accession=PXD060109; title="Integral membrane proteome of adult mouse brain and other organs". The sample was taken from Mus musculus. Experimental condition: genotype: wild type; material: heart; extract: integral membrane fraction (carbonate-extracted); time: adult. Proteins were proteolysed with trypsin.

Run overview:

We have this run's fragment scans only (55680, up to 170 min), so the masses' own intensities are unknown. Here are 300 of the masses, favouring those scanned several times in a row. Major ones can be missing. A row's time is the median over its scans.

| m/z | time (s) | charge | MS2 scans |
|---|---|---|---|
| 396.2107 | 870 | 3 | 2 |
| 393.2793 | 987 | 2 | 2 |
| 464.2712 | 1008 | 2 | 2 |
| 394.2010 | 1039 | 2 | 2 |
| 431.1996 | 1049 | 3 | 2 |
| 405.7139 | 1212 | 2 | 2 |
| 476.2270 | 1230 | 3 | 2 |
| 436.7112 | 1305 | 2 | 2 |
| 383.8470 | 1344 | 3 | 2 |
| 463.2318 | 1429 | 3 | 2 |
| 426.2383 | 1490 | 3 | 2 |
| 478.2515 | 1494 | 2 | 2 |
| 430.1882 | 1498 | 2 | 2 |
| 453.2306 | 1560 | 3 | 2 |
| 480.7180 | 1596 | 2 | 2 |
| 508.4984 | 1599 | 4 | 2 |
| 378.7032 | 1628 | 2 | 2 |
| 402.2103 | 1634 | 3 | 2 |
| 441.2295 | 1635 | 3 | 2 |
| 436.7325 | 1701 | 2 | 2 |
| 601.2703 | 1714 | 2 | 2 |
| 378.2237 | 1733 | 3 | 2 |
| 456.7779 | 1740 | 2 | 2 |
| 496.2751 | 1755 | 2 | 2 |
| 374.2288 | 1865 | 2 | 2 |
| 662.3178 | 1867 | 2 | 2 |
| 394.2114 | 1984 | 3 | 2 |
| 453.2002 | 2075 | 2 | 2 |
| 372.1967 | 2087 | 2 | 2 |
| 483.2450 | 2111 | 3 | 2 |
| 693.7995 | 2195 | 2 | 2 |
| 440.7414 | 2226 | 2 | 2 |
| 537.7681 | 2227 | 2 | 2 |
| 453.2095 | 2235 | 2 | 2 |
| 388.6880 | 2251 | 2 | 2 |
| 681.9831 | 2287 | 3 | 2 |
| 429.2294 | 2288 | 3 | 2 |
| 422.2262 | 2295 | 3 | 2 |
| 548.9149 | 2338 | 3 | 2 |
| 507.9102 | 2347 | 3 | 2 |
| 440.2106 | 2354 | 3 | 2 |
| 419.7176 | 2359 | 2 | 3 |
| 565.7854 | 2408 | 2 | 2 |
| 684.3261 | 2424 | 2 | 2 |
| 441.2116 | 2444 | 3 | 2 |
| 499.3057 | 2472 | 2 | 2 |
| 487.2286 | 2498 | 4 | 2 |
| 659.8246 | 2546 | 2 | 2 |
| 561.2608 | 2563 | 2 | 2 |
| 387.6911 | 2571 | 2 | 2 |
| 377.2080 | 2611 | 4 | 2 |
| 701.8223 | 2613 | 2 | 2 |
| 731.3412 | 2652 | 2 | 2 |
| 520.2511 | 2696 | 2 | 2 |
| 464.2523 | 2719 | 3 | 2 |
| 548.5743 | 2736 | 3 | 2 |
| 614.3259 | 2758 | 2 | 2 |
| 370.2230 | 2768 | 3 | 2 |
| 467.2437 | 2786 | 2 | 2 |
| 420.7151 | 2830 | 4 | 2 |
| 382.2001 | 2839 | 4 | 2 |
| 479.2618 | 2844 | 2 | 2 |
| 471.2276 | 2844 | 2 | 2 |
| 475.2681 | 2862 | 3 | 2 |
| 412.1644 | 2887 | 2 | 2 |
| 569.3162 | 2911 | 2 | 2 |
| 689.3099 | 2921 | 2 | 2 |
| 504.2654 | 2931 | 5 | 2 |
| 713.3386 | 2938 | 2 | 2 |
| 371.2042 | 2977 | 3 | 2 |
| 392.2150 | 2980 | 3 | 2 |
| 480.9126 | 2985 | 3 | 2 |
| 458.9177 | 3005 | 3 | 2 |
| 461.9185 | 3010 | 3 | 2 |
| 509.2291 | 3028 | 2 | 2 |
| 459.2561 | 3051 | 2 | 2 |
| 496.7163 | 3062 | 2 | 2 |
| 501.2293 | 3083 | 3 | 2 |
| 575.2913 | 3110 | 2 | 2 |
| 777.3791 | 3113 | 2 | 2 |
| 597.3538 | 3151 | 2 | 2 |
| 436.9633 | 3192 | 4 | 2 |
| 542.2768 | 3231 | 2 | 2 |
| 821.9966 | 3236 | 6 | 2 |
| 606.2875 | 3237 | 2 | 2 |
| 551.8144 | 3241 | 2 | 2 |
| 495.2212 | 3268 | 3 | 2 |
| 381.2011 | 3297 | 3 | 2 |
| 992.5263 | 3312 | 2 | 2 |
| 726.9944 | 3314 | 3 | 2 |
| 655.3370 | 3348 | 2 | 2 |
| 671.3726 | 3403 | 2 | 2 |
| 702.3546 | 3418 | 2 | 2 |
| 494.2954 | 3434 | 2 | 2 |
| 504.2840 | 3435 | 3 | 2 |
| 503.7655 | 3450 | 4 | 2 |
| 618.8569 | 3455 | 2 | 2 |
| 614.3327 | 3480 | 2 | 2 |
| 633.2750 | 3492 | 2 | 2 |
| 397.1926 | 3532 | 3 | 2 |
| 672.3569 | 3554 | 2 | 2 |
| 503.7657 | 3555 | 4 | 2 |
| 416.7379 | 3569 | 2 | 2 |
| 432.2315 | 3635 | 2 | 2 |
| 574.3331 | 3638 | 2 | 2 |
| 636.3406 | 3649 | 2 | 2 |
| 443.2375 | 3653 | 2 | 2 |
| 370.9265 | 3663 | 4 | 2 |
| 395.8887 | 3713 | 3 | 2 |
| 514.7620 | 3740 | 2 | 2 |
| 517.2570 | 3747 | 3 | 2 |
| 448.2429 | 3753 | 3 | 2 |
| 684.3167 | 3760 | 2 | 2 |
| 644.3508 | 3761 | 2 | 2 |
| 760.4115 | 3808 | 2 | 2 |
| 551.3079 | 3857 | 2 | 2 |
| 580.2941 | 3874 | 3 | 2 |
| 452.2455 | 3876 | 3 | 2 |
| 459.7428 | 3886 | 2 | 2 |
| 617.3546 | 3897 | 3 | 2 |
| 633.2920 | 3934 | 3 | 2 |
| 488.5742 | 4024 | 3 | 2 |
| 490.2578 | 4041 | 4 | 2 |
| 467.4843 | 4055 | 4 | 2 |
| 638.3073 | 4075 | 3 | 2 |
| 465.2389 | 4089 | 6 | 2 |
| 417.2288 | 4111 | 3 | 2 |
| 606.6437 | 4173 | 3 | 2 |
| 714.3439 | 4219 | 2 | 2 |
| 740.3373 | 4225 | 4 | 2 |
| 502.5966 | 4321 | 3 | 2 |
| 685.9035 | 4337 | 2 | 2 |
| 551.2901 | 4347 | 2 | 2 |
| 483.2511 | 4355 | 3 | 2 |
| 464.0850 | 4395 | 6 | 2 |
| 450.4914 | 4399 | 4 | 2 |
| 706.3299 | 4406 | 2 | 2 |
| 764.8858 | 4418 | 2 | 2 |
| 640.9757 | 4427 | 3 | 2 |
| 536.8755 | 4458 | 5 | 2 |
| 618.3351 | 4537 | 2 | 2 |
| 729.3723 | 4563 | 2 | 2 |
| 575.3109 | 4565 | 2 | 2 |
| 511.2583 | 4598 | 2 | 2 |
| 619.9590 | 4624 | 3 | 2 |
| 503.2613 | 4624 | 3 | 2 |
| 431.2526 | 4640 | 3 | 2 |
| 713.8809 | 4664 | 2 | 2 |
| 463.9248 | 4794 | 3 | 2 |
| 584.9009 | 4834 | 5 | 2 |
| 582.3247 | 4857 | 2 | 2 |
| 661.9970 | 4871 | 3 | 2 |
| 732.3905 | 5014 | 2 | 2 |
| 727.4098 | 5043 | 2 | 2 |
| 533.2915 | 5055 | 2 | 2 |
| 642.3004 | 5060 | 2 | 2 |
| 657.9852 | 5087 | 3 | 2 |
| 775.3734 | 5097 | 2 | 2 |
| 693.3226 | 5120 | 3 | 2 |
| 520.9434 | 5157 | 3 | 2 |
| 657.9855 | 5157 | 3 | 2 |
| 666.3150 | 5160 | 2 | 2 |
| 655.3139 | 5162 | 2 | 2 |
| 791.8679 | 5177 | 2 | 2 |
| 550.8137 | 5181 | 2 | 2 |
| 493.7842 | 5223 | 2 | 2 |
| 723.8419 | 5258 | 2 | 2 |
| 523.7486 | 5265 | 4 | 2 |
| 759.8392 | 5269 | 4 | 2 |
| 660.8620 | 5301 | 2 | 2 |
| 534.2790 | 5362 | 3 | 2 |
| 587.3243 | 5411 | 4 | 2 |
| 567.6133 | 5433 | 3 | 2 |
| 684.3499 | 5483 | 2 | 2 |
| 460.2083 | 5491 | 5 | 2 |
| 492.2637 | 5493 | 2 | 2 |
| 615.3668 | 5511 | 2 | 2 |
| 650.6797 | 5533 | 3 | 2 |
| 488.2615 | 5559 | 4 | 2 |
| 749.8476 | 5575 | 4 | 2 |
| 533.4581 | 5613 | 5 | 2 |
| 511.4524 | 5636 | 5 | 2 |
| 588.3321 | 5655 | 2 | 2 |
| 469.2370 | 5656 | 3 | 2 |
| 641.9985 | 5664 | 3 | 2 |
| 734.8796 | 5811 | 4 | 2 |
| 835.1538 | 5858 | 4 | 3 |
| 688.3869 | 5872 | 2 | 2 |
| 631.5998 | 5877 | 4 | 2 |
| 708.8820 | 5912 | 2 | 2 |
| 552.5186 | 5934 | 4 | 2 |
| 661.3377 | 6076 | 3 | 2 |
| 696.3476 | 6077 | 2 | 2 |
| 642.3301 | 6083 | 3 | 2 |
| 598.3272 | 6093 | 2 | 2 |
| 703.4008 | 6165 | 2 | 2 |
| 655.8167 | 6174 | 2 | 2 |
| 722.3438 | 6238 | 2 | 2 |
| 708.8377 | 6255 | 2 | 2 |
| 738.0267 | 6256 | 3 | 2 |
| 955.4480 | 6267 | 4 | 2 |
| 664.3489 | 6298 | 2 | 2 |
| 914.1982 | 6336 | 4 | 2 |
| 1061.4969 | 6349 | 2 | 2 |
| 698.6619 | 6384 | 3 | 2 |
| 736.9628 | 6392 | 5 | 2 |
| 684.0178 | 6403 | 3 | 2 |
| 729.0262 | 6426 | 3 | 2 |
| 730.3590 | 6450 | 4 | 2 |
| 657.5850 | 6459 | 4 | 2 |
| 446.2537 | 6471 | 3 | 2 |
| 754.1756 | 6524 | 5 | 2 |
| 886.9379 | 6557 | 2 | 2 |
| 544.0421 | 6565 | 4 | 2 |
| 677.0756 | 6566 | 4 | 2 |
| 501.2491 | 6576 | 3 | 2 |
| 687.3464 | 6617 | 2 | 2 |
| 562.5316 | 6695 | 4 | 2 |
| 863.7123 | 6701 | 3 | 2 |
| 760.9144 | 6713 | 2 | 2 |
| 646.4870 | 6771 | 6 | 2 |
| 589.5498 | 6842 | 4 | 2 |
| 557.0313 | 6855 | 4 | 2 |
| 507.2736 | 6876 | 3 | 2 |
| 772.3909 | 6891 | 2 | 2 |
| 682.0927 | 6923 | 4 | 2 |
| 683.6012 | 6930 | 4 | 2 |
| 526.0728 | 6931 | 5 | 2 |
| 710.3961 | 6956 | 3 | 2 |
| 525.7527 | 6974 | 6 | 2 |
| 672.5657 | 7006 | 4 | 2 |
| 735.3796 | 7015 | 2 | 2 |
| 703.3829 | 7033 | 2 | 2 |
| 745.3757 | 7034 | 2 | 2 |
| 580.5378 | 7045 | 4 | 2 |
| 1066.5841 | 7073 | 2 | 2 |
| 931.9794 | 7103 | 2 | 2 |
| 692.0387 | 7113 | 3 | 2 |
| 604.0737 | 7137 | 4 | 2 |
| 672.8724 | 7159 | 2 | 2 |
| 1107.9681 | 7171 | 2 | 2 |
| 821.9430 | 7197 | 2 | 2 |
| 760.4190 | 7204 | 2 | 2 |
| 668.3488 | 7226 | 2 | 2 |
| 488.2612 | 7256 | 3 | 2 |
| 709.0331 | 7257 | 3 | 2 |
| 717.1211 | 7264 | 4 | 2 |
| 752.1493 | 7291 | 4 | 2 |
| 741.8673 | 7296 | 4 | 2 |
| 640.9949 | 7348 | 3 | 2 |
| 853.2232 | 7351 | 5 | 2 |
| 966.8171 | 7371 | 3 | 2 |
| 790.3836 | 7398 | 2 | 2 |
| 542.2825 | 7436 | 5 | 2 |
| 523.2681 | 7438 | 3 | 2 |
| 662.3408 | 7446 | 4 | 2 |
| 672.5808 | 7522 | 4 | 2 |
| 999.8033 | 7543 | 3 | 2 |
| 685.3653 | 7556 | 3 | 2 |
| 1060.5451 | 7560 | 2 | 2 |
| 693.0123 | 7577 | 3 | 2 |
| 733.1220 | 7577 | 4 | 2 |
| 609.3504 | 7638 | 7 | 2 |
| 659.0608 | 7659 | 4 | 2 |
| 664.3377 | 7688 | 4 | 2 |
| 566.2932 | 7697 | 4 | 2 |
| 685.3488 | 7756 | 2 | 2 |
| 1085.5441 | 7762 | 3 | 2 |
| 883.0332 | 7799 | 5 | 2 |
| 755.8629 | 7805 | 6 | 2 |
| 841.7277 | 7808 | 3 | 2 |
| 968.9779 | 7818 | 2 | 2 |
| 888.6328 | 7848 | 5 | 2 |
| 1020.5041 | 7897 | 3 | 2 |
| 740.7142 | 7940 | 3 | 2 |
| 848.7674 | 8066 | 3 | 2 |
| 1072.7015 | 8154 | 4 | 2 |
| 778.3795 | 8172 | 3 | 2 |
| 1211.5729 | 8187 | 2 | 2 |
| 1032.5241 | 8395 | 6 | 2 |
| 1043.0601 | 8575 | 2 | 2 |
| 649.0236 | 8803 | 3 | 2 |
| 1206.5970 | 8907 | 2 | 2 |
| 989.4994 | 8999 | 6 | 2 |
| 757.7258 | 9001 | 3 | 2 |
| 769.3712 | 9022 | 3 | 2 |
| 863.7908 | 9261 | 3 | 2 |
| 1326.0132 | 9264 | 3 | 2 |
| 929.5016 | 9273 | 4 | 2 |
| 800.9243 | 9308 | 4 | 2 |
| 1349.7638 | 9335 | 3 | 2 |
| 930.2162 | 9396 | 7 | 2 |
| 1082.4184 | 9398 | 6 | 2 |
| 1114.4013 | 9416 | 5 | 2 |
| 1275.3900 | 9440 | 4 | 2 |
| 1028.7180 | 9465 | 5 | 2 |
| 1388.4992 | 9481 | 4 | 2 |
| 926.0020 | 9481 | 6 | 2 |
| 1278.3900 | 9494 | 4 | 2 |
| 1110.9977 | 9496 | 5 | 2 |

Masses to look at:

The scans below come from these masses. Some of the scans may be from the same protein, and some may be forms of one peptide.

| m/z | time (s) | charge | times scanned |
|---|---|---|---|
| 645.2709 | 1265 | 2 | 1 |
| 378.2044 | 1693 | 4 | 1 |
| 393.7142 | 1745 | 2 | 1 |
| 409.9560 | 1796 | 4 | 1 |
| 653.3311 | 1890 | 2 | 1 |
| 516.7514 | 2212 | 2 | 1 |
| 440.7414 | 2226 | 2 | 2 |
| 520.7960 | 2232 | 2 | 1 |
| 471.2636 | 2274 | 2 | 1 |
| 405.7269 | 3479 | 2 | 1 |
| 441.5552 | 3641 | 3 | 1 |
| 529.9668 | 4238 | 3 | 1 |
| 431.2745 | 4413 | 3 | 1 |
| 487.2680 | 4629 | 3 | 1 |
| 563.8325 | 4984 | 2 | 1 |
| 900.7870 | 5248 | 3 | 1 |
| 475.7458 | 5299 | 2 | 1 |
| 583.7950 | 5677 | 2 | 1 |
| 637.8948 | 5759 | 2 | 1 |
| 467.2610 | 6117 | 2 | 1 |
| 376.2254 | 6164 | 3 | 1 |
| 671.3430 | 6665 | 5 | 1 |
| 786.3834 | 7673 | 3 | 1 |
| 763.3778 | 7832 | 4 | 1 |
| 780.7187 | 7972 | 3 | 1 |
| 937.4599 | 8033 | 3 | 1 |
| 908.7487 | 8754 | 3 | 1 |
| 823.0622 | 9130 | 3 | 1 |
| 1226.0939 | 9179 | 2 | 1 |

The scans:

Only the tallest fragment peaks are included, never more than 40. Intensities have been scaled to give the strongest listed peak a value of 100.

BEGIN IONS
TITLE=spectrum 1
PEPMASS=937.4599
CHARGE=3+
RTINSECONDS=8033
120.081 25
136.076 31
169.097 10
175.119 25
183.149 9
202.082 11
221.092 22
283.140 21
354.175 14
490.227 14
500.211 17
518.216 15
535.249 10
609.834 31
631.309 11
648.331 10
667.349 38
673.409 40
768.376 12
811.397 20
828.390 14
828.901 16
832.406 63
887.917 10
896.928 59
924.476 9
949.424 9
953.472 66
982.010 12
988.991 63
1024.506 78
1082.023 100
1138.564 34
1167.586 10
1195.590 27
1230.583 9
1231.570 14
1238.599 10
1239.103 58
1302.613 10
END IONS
Match: YGISNLDAAIEGASDDMTVVDAASLRR
Probability: 99%
Source protein: Mitochondrial fission factor (Mff, Q6PCP5)
Fragment assignments: 1082.023 (y21++), 1024.506 (y20++), 953.472 (y18++), 988.991 (y19++), 832.406 (y16++), 896.928 (y17++), 1239.103 (y24++), 673.409 (y6), 667.349 (y12++), 1138.564 (y22++), 136.076 (immonium Y), 609.834 (y11++), 1195.590 (y23++), 175.119 (y1), 221.092 (b2), 768.376 (y14++), 202.082 (SN internal), 631.309 (b6-NH3), 887.917 (y17-H2O++), 535.249 (b5), 648.331 (b6), 1230.583 (y24-NH3++)

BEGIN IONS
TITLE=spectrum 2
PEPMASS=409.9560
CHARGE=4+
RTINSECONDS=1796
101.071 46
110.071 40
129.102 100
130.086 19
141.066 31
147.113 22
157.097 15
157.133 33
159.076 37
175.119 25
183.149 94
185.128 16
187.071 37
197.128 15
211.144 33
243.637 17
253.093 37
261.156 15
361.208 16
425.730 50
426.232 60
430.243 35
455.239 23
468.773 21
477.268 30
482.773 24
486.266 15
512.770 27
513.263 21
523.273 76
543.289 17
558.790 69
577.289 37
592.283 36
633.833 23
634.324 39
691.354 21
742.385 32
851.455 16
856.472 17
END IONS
Match: ADSPLESGTRHPQGGK
Probability: 99%
Source protein: Glycosylphosphatidylinositol-anchored high density lipoprotein-binding protein 1 (Gpihbp1, Q9D1N2)
Fragment assignments: 129.102 (y1-H2O), 101.071 (immonium Q), 110.071 (immonium H), 187.071 (b2), 159.076 (a2), 577.289 (y11++), 512.770 (y10++), 633.833 (y12++), 455.239 (y13+++), 147.113 (y1), 130.086 (y1-NH3), 243.637 (y5++), 486.266 (y5), 261.156 (y3)

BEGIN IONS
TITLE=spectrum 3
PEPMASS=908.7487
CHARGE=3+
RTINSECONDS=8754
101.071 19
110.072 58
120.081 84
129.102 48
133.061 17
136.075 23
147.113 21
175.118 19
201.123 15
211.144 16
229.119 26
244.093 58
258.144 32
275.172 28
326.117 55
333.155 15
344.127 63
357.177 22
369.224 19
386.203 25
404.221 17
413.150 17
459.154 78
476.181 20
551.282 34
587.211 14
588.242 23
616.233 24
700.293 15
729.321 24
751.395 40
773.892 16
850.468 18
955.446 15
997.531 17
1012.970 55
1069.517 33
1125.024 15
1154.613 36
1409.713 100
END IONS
Match: C(pyrocam)SLDQLDDTFHPEWFVSLFEQK
Probability: 70%
Source protein: Dysferlin (Dysf, Q9ESD7), if the peptide is right
Fragment assignments: 1409.713 (y11), 120.081 (immonium F), 459.154 (b4), 344.127 (b3), 110.072 (immonium H), 244.093 (DQ internal), 326.117 (b3-H2O), 1012.970 (y16++), 129.102 (y1-H2O), 751.395 (y6), 551.282 (y4), 1069.517 (y17++), 258.144 (y2-NH3), 275.172 (y2), 229.119 (LD internal), 386.203 (y3-H2O), 357.177 (LDQ internal), 147.113 (y1), 101.071 (immonium Q), 850.468 (y7), 404.221 (y3), 997.531 (y8), 773.892 (y12++), 201.123 (SL internal), 955.446 (y15++), 700.293 (b6), 1125.024 (y18-NH3++), 587.211 (b5)

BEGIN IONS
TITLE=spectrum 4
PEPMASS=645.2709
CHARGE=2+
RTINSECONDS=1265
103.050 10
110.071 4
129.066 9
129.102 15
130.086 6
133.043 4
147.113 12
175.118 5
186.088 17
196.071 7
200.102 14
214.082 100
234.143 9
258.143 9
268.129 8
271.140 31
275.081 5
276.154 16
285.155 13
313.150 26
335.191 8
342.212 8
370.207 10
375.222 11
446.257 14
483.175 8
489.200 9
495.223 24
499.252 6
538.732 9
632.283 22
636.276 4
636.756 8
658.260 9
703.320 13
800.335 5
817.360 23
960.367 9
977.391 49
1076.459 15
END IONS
Match: (fo)-GQVC(cam)NAHC(cam)TSK
Probability: 90%
Source protein: Optic atrophy 3 protein homolog (Opa3, Q505D7)
Fragment assignments: 214.082 (b2), 977.391 (y8), 313.150 (b3), 495.223 (y4), 817.360 (y7), 632.283 (y5), 186.088 (a2), 129.102 (y1-H2O), 1076.459 (y9), 703.320 (y6), 285.155 (a3), 147.113 (y1), 658.260 (b6), 538.732 (y9++), 234.143 (y2), 489.200 (y8++), 960.367 (y8-NH3), 483.175 (C(cam)NAH internal), 335.191 (y3), 636.756 (p-NH3++), 196.071 (b2-H2O), 130.086 (y1-NH3), 275.081 (C(cam)N internal), 800.335 (y7-NH3), 110.071 (immonium H), 133.043 (immonium C(cam))

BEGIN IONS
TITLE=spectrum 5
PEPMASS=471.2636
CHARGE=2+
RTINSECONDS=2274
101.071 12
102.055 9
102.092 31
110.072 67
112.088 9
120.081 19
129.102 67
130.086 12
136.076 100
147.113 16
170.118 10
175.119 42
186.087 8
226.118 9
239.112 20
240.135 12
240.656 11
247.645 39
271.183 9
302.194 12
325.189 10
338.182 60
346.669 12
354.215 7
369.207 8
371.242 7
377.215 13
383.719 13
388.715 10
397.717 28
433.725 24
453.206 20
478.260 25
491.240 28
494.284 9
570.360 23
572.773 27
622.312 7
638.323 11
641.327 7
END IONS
Match: FSHPQVVK
Probability: 90%
Source protein: Glycosylphosphatidylinositol-anchored high density lipoprotein-binding protein 1 (Gpihbp1, Q9D1N2)
Fragment assignments: 110.072 (immonium H), 129.102 (y1-H2O), 570.360 (y5), 120.081 (immonium F), 147.113 (y1), 130.086 (y1-NH3), 101.071 (immonium Q), 354.215 (y6++)

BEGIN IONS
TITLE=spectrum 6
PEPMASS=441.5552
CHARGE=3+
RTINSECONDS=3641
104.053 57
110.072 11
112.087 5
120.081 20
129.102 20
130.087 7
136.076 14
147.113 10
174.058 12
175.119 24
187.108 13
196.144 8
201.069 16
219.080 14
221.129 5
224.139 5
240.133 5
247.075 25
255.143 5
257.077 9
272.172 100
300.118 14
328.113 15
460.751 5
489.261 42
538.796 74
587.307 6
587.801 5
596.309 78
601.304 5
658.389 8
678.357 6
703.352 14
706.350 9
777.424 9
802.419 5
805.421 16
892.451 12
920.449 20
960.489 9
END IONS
Match: MDVGTVYREPR
Probability: 99%
Source protein: Dysferlin (Dysf, Q9ESD7)
Fragment assignments: 272.172 (y2), 596.309 (y10++), 538.796 (y9++), 104.053 (immonium M), 489.261 (y8++), 247.075 (b2), 175.119 (y1), 703.352 (y5-NH3), 219.080 (a2), 136.076 (immonium Y), 960.489 (y8-NH3), 587.307 (y10-H2O++), 460.751 (y7++), 802.419 (y6-NH3), 587.801 (y10-NH3++), 255.143 (y2-NH3), 112.087 (immonium R-NH3)

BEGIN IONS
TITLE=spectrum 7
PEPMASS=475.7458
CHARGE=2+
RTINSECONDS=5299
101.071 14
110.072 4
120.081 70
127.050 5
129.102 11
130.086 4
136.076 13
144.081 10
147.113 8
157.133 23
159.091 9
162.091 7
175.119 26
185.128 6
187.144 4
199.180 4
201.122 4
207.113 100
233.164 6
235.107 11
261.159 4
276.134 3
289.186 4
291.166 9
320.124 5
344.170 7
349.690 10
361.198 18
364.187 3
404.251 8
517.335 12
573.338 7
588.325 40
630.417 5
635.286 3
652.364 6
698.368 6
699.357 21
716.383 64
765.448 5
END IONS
Match: SFQNLWR
Probability: 95%
Source protein: Predicted gene, 56451 (Gm56451, A0A338P6I9)
Fragment assignments: 207.113 (a2), 120.081 (immonium F), 716.383 (y5), 588.325 (y4), 175.119 (y1), 699.357 (y5-NH3), 361.198 (y2), 101.071 (immonium Q), 235.107 (b2), 159.091 (immonium W), 344.170 (y2-NH3), 276.134 (FQ internal)
Likely also present: GDFIIIGSK, charge 2, m/z 475.27; its peaks: 147.113 (y1), 291.166 (y3), 320.124 (b3), 404.251 (y4), 517.335 (y5), 630.417 (y6)

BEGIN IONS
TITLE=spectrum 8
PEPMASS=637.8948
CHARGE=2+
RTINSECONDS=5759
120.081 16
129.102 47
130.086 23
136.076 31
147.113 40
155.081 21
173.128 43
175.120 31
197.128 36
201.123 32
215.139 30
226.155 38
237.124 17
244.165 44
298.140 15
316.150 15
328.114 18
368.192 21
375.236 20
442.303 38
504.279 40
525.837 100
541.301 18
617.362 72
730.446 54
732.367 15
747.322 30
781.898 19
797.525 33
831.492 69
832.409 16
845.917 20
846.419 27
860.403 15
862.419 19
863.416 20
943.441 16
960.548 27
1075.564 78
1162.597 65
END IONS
Match: (pyro)-QLPGVNIKPVVK
Probability: 90%
Source protein: Dysferlin (Dysf, Q9ESD7)
Fragment assignments: 525.837 (y10++), 129.102 (y1-H2O), 147.113 (y1), 442.303 (y4), 197.128 (a2), 797.525 (y7), 130.086 (y1-NH3), 368.192 (PGVN internal)
Likely also present: LSDETLLEISR, charge 2, m/z 638.34; its peaks: 175.120 (y1), 201.123 (b2), 316.150 (b3), 375.236 (y3), 504.279 (y4), 617.362 (y5), 730.446 (y6), 831.492 (y7), 1075.564 (y9), 1162.597 (y10)

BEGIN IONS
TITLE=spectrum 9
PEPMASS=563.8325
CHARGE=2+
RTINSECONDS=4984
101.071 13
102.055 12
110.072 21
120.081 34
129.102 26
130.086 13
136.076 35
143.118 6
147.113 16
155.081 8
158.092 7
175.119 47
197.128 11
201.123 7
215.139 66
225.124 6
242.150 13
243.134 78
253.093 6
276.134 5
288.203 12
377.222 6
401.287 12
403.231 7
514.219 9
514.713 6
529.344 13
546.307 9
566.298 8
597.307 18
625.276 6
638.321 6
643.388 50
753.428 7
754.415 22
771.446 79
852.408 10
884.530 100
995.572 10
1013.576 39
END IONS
Match: IEIQNQLLR
Probability: 99%
Source protein: Dysferlin (Dysf, Q9ESD7)
Fragment assignments: 884.530 (y7), 771.446 (y6), 243.134 (b2), 215.139 (a2), 643.388 (y5), 175.119 (y1), 1013.576 (y8), 754.415 (y6-NH3), 101.071 (immonium Q), 529.344 (y4), 242.150 (IQ internal), 288.203 (y2), 401.287 (y3), 102.055 (immonium E), 995.572 (y8-H2O), 158.092 (y1-NH3), 225.124 (b2-H2O)

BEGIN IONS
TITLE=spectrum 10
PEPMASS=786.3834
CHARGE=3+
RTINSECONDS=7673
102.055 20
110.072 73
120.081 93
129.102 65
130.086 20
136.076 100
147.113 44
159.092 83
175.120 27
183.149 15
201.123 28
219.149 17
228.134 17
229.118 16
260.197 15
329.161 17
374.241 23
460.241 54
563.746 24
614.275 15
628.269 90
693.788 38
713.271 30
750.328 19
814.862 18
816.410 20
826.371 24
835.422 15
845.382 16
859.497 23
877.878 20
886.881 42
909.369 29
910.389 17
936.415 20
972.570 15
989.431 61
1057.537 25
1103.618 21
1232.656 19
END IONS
Match: AAWYTAGIVGGLSTVAM(ox)C(cam)APSEK selected as M+1
Probability: 60%
Source protein: Growth hormone-inducible transmembrane protein (Ghitm, Q91VC9), if the peptide is right
Fragment assignments: 136.076 (immonium Y), 159.092 (immonium W), 129.102 (y1-H2O), 460.241 (y4), 147.113 (y1), 909.369 (y8), 816.410 (b8-H2O), 130.086 (y1-NH3), 102.055 (immonium E), 228.134 (GGL internal), 329.161 (b3), 845.382 (y8-CH4SO)

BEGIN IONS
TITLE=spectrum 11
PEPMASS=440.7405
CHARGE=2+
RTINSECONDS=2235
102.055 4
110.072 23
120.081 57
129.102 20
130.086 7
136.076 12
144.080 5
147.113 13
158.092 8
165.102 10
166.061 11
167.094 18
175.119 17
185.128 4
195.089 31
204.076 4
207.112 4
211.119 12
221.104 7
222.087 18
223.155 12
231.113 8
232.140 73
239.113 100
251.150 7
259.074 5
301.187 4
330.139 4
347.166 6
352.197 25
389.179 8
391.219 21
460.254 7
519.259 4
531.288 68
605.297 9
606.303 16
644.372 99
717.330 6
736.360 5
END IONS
Match: no confident match

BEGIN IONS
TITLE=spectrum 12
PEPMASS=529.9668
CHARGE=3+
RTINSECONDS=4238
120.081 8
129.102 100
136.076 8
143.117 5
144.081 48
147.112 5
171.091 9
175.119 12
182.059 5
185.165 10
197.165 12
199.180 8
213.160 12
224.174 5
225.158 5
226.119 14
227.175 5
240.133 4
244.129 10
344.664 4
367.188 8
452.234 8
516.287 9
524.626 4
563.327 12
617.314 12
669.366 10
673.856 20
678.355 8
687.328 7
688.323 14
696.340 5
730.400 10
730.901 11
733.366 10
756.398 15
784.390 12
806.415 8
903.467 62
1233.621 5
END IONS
Match: KLLSDKPQDFQIR
Probability: 99%
Source protein: Dysferlin (Dysf, Q9ESD7)
Fragment assignments: 903.467 (y7), 673.856 (y11++), 175.119 (y1), 563.327 (y4), 617.314 (y10++), 730.901 (y12++ 13C), 730.400 (y12++), 516.287 (y8++), 452.234 (y7++), 678.355 (y5), 806.415 (y6), 120.081 (immonium F), 225.158 (b2-NH3), 1233.621 (y10), 224.174 (b2-H2O)

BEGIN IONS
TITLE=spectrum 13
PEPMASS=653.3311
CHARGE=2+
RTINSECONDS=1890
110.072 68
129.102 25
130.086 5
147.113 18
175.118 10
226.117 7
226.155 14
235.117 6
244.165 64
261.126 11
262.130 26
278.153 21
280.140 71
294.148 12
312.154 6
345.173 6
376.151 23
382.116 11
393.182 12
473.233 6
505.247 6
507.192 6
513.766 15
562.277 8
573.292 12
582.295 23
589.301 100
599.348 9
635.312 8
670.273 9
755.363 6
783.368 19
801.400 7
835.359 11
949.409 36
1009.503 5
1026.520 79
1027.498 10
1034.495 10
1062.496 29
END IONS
Match: AAHPQSDGANLPK
Probability: 99%
Source protein: Glycosylphosphatidylinositol-anchored high density lipoprotein-binding protein 1 (Gpihbp1, Q9D1N2)
Fragment assignments: 1026.520 (y10), 280.140 (b3), 110.072 (immonium H), 244.165 (y2), 949.409 (b10), 1062.496 (b11), 262.130 (b3-H2O), 129.102 (y1-H2O), 582.295 (y11++), 147.113 (y1), 513.766 (y10++), 226.155 (y2-H2O), 573.292 (y11-H2O++), 835.359 (b9), 1034.495 (a11), 599.348 (y6), 226.117 (PQ internal), 801.400 (y8), 235.117 (HP internal), 505.247 (b5), 130.086 (y1-NH3), 1009.503 (y10-NH3)

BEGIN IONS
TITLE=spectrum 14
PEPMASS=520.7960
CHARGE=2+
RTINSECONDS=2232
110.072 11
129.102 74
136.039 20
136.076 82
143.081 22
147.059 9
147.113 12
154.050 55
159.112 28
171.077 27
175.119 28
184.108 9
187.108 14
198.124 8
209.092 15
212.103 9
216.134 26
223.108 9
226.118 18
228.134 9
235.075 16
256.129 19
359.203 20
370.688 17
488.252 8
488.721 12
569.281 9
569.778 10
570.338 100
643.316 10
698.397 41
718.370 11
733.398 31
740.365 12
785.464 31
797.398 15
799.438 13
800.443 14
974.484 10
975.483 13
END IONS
Match: (fo)-QVSKPLANR
Probability: 30%
Source protein: Optic atrophy 3 protein homolog (Opa3, Q505D7), if the peptide is right
Fragment assignments: 570.338 (y5), 785.464 (y7), 175.119 (y1), 256.129 (b2), 228.134 (a2)

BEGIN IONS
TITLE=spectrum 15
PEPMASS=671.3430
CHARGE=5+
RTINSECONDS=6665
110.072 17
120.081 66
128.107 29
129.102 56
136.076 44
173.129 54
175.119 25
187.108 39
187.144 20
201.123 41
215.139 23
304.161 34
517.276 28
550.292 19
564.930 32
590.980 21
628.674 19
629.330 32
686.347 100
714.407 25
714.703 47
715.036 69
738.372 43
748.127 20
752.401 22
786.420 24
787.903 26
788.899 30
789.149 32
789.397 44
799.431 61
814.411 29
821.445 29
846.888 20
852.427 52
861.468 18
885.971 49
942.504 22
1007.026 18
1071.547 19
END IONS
Match: VTFQDKDYTIEEIEAGRLPNPHLGPVEER
Probability: 90%
Source protein: Dysferlin (Dysf, Q9ESD7)
Fragment assignments: 686.347 (y6), 715.036 (y19+++ 13C), 120.081 (immonium F), 799.431 (y7), 173.129 (a2), 885.971 (y16++), 714.703 (y19+++), 136.076 (immonium Y), 201.123 (b2), 304.161 (y2), 629.330 (y5), 821.445 (y15++), 517.276 (y9++), 175.119 (y1), 215.139 (TI internal), 942.504 (y17++), 752.401 (y20+++), 590.980 (y16+++), 187.144 (TI-CO internal), 628.674 (y17+++), 1071.547 (y19++), 1007.026 (y18++), 110.072 (immonium H)

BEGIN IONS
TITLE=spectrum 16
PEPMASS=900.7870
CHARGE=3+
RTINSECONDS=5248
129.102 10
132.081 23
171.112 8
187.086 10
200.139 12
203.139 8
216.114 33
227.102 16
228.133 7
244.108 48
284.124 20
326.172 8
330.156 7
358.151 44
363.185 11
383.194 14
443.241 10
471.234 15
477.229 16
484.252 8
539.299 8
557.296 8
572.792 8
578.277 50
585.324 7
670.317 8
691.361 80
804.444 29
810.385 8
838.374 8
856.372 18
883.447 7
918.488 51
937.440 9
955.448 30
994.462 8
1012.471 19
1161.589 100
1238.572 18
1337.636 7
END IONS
Match: unknown

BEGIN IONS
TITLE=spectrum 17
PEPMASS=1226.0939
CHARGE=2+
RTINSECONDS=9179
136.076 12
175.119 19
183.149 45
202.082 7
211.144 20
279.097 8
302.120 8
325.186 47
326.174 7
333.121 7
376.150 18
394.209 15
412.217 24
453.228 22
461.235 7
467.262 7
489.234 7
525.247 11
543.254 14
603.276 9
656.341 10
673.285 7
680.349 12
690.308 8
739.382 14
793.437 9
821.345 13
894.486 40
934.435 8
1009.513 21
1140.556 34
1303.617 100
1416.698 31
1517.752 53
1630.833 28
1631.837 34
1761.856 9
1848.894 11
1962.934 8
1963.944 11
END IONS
Match: YDPINSMLTIYMDTLNIFMR
Probability: 99%
Source protein: Growth hormone-inducible transmembrane protein (Ghitm, Q91VC9)
Fragment assignments: 1303.617 (y10), 1517.752 (y12), 325.186 (PIN internal), 183.149 (PI-CO internal), 894.486 (y7), 1140.556 (y9), 1631.837 (y13 13C), 1416.698 (y11), 1630.833 (y13), 412.217 (PINS internal), 453.228 (y3), 1009.513 (y8), 211.144 (PI internal), 175.119 (y1), 376.150 (b3), 821.345 (b7), 136.076 (immonium Y), 680.349 (y5), 1848.894 (y15), 1963.944 (y16 13C), 656.341 (PINSML internal), 603.276 (b5), 793.437 (y6), 1761.856 (y14), 690.308 (b6), 1962.934 (y16), 279.097 (b2), 934.435 (b8), 489.234 (b4), 202.082 (NS internal), 333.121 (NSM internal), 673.285 (b6-NH3), 461.235 (a4)

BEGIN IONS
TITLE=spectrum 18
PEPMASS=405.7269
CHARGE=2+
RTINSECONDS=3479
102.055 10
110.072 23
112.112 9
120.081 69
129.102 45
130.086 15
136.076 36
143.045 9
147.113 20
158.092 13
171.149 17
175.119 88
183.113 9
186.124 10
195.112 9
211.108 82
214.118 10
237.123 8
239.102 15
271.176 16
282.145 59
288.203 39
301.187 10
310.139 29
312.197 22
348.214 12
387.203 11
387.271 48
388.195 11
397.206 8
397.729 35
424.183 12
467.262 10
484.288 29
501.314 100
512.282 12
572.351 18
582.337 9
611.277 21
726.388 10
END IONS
Match: NLVPDPR
Probability: 65%
Source protein: SPATA31 subfamily H member 1 (Spata31h1, A0A1W2P6U8), if the peptide is right
Fragment assignments: 175.119 (y1), 211.108 (b2-NH3), 158.092 (y1-NH3), 387.203 (y3), 397.206 (p-NH3++)

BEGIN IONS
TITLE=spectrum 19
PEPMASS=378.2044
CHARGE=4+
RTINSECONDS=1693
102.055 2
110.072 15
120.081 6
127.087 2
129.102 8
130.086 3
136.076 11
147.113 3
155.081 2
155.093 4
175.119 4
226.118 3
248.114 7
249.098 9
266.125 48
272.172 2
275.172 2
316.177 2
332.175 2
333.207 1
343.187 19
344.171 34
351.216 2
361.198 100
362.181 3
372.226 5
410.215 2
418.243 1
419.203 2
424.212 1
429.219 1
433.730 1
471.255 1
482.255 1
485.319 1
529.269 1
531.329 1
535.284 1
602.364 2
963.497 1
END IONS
Match: KPPSHPPPHYPGAK
Probability: 90%
Source protein: Dysferlin (Dysf, Q9ESD7)
Fragment assignments: 110.072 (immonium H), 136.076 (immonium Y), 129.102 (y1-H2O), 372.226 (y4), 147.113 (y1), 130.086 (y1-NH3), 275.172 (y3), 433.730 (y8++), 963.497 (y9), 482.255 (y9++), 535.284 (y5)

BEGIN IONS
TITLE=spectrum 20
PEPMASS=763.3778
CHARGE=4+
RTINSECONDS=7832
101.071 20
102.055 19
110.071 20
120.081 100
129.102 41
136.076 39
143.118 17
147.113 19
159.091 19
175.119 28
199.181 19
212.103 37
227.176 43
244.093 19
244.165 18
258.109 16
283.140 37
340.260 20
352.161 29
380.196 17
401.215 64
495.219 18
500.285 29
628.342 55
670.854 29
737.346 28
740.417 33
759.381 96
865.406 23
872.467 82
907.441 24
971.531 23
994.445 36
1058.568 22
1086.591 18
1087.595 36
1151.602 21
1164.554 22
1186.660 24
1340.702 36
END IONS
Match: VAPPNADLEQEFQDGVPNASVIMQVPER
Probability: 90%
Source protein: Mitochondrial fission factor (Mff, Q6PCP5)
Fragment assignments: 120.081 (immonium F), 759.381 (y6), 872.467 (y7), 401.215 (y3), 628.342 (y5), 212.103 (PN internal), 283.140 (PNA internal), 1340.702 (y12), 670.854 (y12++), 500.285 (y4), 175.119 (y1), 971.531 (y8), 1164.554 (b11), 1058.568 (y9), 101.071 (immonium Q), 102.055 (immonium E), 244.093 (QD internal), 495.219 (PPNAD internal), 143.118 (a2), 380.196 (y6++), 258.109 (EQ internal)

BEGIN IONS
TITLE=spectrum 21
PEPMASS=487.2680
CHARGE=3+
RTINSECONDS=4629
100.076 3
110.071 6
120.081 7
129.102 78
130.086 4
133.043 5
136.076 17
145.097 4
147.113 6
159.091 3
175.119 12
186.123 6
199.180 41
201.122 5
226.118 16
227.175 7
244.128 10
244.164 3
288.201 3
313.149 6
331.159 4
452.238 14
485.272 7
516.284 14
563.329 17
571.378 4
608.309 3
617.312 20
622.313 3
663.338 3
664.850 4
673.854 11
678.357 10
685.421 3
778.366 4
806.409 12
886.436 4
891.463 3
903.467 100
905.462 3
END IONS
Against scan 12, this peptide measures about 128.10 Da lighter. The peaks in common include scan 12's y4, y5, y6, y7, y7++, y8++, y10++ and y11++.
Match: LLSDKPQDFQIR
Probability: 99%
Source protein: Dysferlin (Dysf, Q9ESD7)
Fragment assignments: 903.467 (y7), 199.180 (a2), 617.312 (y10++), 563.329 (y4), 226.118 (PQ internal), 516.284 (y8++), 452.238 (y7++), 175.119 (y1), 806.409 (y6), 673.854 (y11++), 678.357 (y5), 244.128 (DK internal), 227.175 (b2), 120.081 (immonium F), 313.149 (SDK-H2O internal), 201.122 (LS internal), 886.436 (y7-NH3), 664.850 (y11-H2O++), 331.159 (SDK internal), 608.309 (y10-H2O++), 288.201 (y2)

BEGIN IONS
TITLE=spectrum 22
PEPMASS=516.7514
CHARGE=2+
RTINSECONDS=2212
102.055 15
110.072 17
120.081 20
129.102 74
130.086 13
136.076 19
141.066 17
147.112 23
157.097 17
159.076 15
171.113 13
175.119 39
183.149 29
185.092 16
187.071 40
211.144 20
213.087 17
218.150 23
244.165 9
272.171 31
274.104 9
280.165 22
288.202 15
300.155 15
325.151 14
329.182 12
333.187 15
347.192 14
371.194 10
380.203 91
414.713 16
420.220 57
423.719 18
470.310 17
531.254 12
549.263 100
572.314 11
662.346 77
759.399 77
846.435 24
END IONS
Match: ADSPLESGTR
Probability: 99%
Source protein: Glycosylphosphatidylinositol-anchored high density lipoprotein-binding protein 1 (Gpihbp1, Q9D1N2)
Fragment assignments: 549.263 (y5), 380.203 (y7++), 759.399 (y7), 662.346 (y6), 420.220 (y4), 187.071 (b2), 175.119 (y1), 183.149 (PL-CO internal), 846.435 (y8), 211.144 (PL internal), 423.719 (y8++), 157.097 (SP-CO internal), 414.713 (y8-H2O++), 185.092 (SP internal), 102.055 (immonium E), 159.076 (a2), 333.187 (y3), 531.254 (y5-H2O), 371.194 (y7-H2O++), 274.104 (b3)

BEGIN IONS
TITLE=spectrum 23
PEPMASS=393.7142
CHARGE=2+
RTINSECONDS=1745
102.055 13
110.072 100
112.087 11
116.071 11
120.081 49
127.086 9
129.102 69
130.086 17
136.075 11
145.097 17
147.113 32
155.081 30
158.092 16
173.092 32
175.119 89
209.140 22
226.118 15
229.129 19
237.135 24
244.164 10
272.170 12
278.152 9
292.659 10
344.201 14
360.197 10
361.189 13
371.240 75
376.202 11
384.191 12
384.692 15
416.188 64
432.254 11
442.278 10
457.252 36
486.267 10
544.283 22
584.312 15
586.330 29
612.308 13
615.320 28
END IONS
Match: GSRDPVR
Probability: 85%
Source protein: Glycogen phosphorylase, muscle form (Pygm, Q9WUB3)
Fragment assignments: 175.119 (y1), 371.240 (y3), 416.188 (b4), 158.092 (y1-NH3), 584.312 (a6), 612.308 (b6), 112.087 (immonium R-NH3), 486.267 (y4)

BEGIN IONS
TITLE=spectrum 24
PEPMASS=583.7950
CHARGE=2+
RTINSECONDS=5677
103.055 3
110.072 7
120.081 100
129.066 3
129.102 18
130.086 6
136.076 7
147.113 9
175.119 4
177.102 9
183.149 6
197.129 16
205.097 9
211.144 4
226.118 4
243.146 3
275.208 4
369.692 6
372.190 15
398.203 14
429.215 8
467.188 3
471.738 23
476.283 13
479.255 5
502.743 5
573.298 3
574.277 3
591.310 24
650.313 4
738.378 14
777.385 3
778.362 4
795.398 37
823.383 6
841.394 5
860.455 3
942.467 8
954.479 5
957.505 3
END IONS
Match: (pyro)-QIFGFDSNKK
Probability: 99%
Source protein: Dysferlin (Dysf, Q9ESD7)
Fragment assignments: 120.081 (immonium F), 795.398 (y7), 591.310 (y5), 471.738 (y8++), 129.102 (y1-H2O), 197.129 (a2), 372.190 (b3), 398.203 (y7++), 738.378 (y6), 476.283 (y4), 205.097 (FG internal), 147.113 (y1), 177.102 (FG-CO internal), 942.467 (y8), 429.215 (b4), 369.692 (y6++), 130.086 (y1-NH3), 275.208 (y2), 777.385 (y7-H2O), 573.298 (y5-H2O), 574.277 (y5-NH3), 243.146 (NK internal)

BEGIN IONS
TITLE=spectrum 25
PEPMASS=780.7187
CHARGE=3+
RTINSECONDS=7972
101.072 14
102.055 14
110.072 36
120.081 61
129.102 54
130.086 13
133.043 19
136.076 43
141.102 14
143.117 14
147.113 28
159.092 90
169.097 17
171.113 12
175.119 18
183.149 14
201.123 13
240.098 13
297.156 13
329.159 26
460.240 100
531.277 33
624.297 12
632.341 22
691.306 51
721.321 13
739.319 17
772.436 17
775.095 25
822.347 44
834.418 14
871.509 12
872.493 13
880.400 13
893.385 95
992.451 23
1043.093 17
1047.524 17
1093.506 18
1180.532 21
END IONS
Match: AAWYTAGIVGGLSTVAMC(cam)APSEK
Probability: 99%
Source protein: Growth hormone-inducible transmembrane protein (Ghitm, Q91VC9)
Fragment assignments: 460.240 (y4), 893.385 (y8), 159.092 (immonium W), 129.102 (y1-H2O), 691.306 (y6), 822.347 (y7), 136.076 (immonium Y), 531.277 (y5), 147.113 (y1), 329.159 (b3), 992.451 (y9), 1180.532 (y11), 133.043 (immonium C(cam)), 1093.506 (y10), 1047.524 (b11), 169.097 (AP internal), 141.102 (AP-CO internal), 834.418 (b8), 102.055 (immonium E), 143.117 (GI-CO internal), 130.086 (y1-NH3), 201.123 (LS internal), 171.113 (GI internal)

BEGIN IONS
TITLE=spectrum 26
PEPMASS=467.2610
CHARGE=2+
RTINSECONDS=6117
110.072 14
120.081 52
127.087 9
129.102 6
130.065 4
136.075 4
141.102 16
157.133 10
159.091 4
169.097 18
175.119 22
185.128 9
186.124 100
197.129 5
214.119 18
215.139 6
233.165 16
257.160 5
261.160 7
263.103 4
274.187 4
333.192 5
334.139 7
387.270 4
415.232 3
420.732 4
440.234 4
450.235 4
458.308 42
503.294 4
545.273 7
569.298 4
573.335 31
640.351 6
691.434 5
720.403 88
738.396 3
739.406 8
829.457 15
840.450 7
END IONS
Match: unidentified

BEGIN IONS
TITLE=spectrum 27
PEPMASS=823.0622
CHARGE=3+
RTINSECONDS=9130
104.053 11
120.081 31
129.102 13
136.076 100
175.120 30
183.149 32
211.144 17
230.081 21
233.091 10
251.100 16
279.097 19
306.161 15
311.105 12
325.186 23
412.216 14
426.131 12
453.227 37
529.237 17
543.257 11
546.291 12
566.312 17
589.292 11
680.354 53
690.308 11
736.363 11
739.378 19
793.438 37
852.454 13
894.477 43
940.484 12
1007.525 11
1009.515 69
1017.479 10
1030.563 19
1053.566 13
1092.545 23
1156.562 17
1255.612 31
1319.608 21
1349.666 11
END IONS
Compared with scan 17, this peptide measures about 15.99 Da heavier. The peaks in common include scan 17's b2, b6, y1, y3, y5, y6, y7 and y8. Shifted by that mass: that scan's y10 to 1319.608.
Match: YDPINSMLTIYM(ox)DTLNIFMR
Probability: 99%
Source protein: Growth hormone-inducible transmembrane protein (Ghitm, Q91VC9)
Fragment assignments: 136.076 (immonium Y), 1009.515 (y8), 680.354 (y5), 894.477 (y7), 793.438 (y6), 453.227 (y3), 183.149 (PI-CO internal), 1255.612 (y10-CH4SO), 120.081 (immonium F), 175.120 (y1), 1092.545 (y9-CH4SO), 325.186 (PIN internal), 1319.608 (y10), 279.097 (b2), 566.312 (y4), 211.144 (PI internal), 251.100 (a2), 306.161 (y2), 412.216 (PINS internal), 426.131 (YM(ox)D internal), 311.105 (YM(ox) internal), 104.053 (immonium M), 543.257 (PINSM internal), 690.308 (b6), 1017.479 (b9-H2O)

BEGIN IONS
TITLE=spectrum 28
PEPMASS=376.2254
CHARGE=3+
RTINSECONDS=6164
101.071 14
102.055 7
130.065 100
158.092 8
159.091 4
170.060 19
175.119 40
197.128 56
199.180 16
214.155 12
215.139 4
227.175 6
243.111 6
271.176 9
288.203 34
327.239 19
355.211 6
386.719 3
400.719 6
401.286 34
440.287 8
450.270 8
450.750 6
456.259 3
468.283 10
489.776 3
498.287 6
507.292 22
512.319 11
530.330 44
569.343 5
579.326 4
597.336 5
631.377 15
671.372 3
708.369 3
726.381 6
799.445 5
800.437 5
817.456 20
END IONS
The same neutral mass as scan 9, at another charge, but 20 min later. Shared peaks include that scan's y1, y2 and y3.
Match: IEIQNQLLR
Probability: 80%
Next best: IIEQNQLLR (confidence 10%); LQLENQLLR (confidence 5%)
Source protein: Dysferlin (Dysf, Q9ESD7), if the peptide is right
Fragment assignments under the best match: 175.119 (y1), 401.286 (y3), 288.203 (y2), 507.292 (y8++), 101.071 (immonium Q), 512.319 (y4-NH3), 271.176 (y2-NH3), 158.092 (y1-NH3), 102.055 (immonium E), 726.381 (b6), 498.287 (y8-H2O++), 215.139 (a2), 708.369 (b6-H2O)

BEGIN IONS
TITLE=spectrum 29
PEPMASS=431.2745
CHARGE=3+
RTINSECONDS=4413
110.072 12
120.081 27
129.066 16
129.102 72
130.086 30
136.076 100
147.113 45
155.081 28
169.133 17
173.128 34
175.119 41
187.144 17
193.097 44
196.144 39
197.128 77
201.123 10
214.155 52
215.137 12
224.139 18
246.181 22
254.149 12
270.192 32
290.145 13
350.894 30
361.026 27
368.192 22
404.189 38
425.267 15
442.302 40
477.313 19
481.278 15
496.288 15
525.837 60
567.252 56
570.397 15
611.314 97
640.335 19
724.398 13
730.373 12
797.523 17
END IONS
Compared with scan 8, the neutral mass is about 17.03 Da heavier. The peaks in common include that scan's y1, y4, y7 and y10++.
Match: QLPGVNIKPVVK
Probability: 99%
Source protein: Dysferlin (Dysf, Q9ESD7)
Fragment assignments: 129.102 (y1-H2O), 525.837 (y10++), 214.155 (a2), 147.113 (y1), 442.302 (y4), 173.128 (y3++), 350.894 (y10+++), 130.086 (y1-NH3), 368.192 (PGVN internal), 246.181 (y2), 477.313 (y9++), 224.139 (b2-H2O), 797.523 (y7), 481.278 (PGVNI internal), 425.267 (p-H2O+++), 570.397 (y5), 254.149 (PGV internal)
Likely also present: RLPEDLYNDR, charge 3, m/z 430.89; its peaks: 175.119 (y1), 270.192 (b2), 290.145 (y2), 404.189 (y3), 496.288 (b4), 567.252 (y4), 611.314 (b5), 724.398 (b6)

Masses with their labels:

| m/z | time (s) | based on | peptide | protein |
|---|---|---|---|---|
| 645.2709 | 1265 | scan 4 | (fo)-GQVC(cam)NAHC(cam)TSK | Opa3 |
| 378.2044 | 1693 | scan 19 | KPPSHPPPHYPGAK | Dysf |
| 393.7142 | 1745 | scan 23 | GSRDPVR | Pygm |
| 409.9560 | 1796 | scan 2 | ADSPLESGTRHPQGGK | Gpihbp1 |
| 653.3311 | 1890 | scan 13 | AAHPQSDGANLPK | Gpihbp1 |
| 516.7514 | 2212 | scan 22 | ADSPLESGTR | Gpihbp1 |
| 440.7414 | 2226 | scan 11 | unassigned | - |
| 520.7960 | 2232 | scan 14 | (fo)-QVSKPLANR (only a guess) | Opa3, if the peptide is right |
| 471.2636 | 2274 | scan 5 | FSHPQVVK | Gpihbp1 |
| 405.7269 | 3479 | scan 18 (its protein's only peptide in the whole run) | NLVPDPR (uncertain) | Spata31h1, if the peptide is right (rests on one peptide) |
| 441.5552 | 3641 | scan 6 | MDVGTVYREPR | Dysf |
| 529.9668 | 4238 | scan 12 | KLLSDKPQDFQIR | Dysf |
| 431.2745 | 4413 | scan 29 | QLPGVNIKPVVK | Dysf |
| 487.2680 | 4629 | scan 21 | LLSDKPQDFQIR | Dysf |
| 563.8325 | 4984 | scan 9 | IEIQNQLLR | Dysf |
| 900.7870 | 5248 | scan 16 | unassigned | - |
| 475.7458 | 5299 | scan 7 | SFQNLWR | Predicted gene, 56451 (A0A338P6I9) |
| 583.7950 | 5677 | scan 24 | (pyro)-QIFGFDSNKK | Dysf |
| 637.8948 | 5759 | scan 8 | (pyro)-QLPGVNIKPVVK | Dysf |
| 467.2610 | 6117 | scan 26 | unassigned | - |
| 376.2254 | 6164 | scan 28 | IEIQNQLLR (uncertain) | Dysf, if the peptide is right |
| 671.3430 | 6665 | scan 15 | VTFQDKDYTIEEIEAGRLPNPHLGPVEER | Dysf |
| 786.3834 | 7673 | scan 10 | AAWYTAGIVGGLSTVAM(ox)C(cam)APSEK selected as M+1 (uncertain) | Ghitm, if the peptide is right |
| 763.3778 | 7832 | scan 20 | VAPPNADLEQEFQDGVPNASVIMQVPER | Mff |
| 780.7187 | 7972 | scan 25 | AAWYTAGIVGGLSTVAMC(cam)APSEK | Ghitm |
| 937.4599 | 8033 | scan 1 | YGISNLDAAIEGASDDMTVVDAASLRR | Mff |
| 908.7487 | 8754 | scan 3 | C(pyrocam)SLDQLDDTFHPEWFVSLFEQK (uncertain) | Dysf, if the peptide is right |
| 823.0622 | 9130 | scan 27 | YDPINSMLTIYM(ox)DTLNIFMR | Ghitm |
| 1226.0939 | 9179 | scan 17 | YDPINSMLTIYMDTLNIFMR | Ghitm |

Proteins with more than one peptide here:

- Scans 1 and 20: 2 peptides of Mitochondrial fission factor (Mff, Q6PCP5). These scans cover residues 29-56 and 221-247 of its 291 residues.
- Scans 2, 5, 13 and 22: 4 peptides of Glycosylphosphatidylinositol-anchored high density lipoprotein-binding protein 1 (Gpihbp1, Q9D1N2). These scans cover residues 153-189 of its 228 residues.
- Scans 6, 8, 9, 12, 15, 19, 21, 24 and 29: 8 peptides of Dysferlin (Dysf, Q9ESD7). These scans cover residues 190-203, 213-225, 233-244, 305-315, 406-415, 682-690 and 1731-1759 of its 2090 residues. Scans 3 and 28 may belong here too.
- Scans 17, 25 and 27: 2 peptides of Growth hormone-inducible transmembrane protein (Ghitm, Q91VC9). These scans cover residues 219-241 and 314-333 of its 346 residues. Scan 10 may belong here too.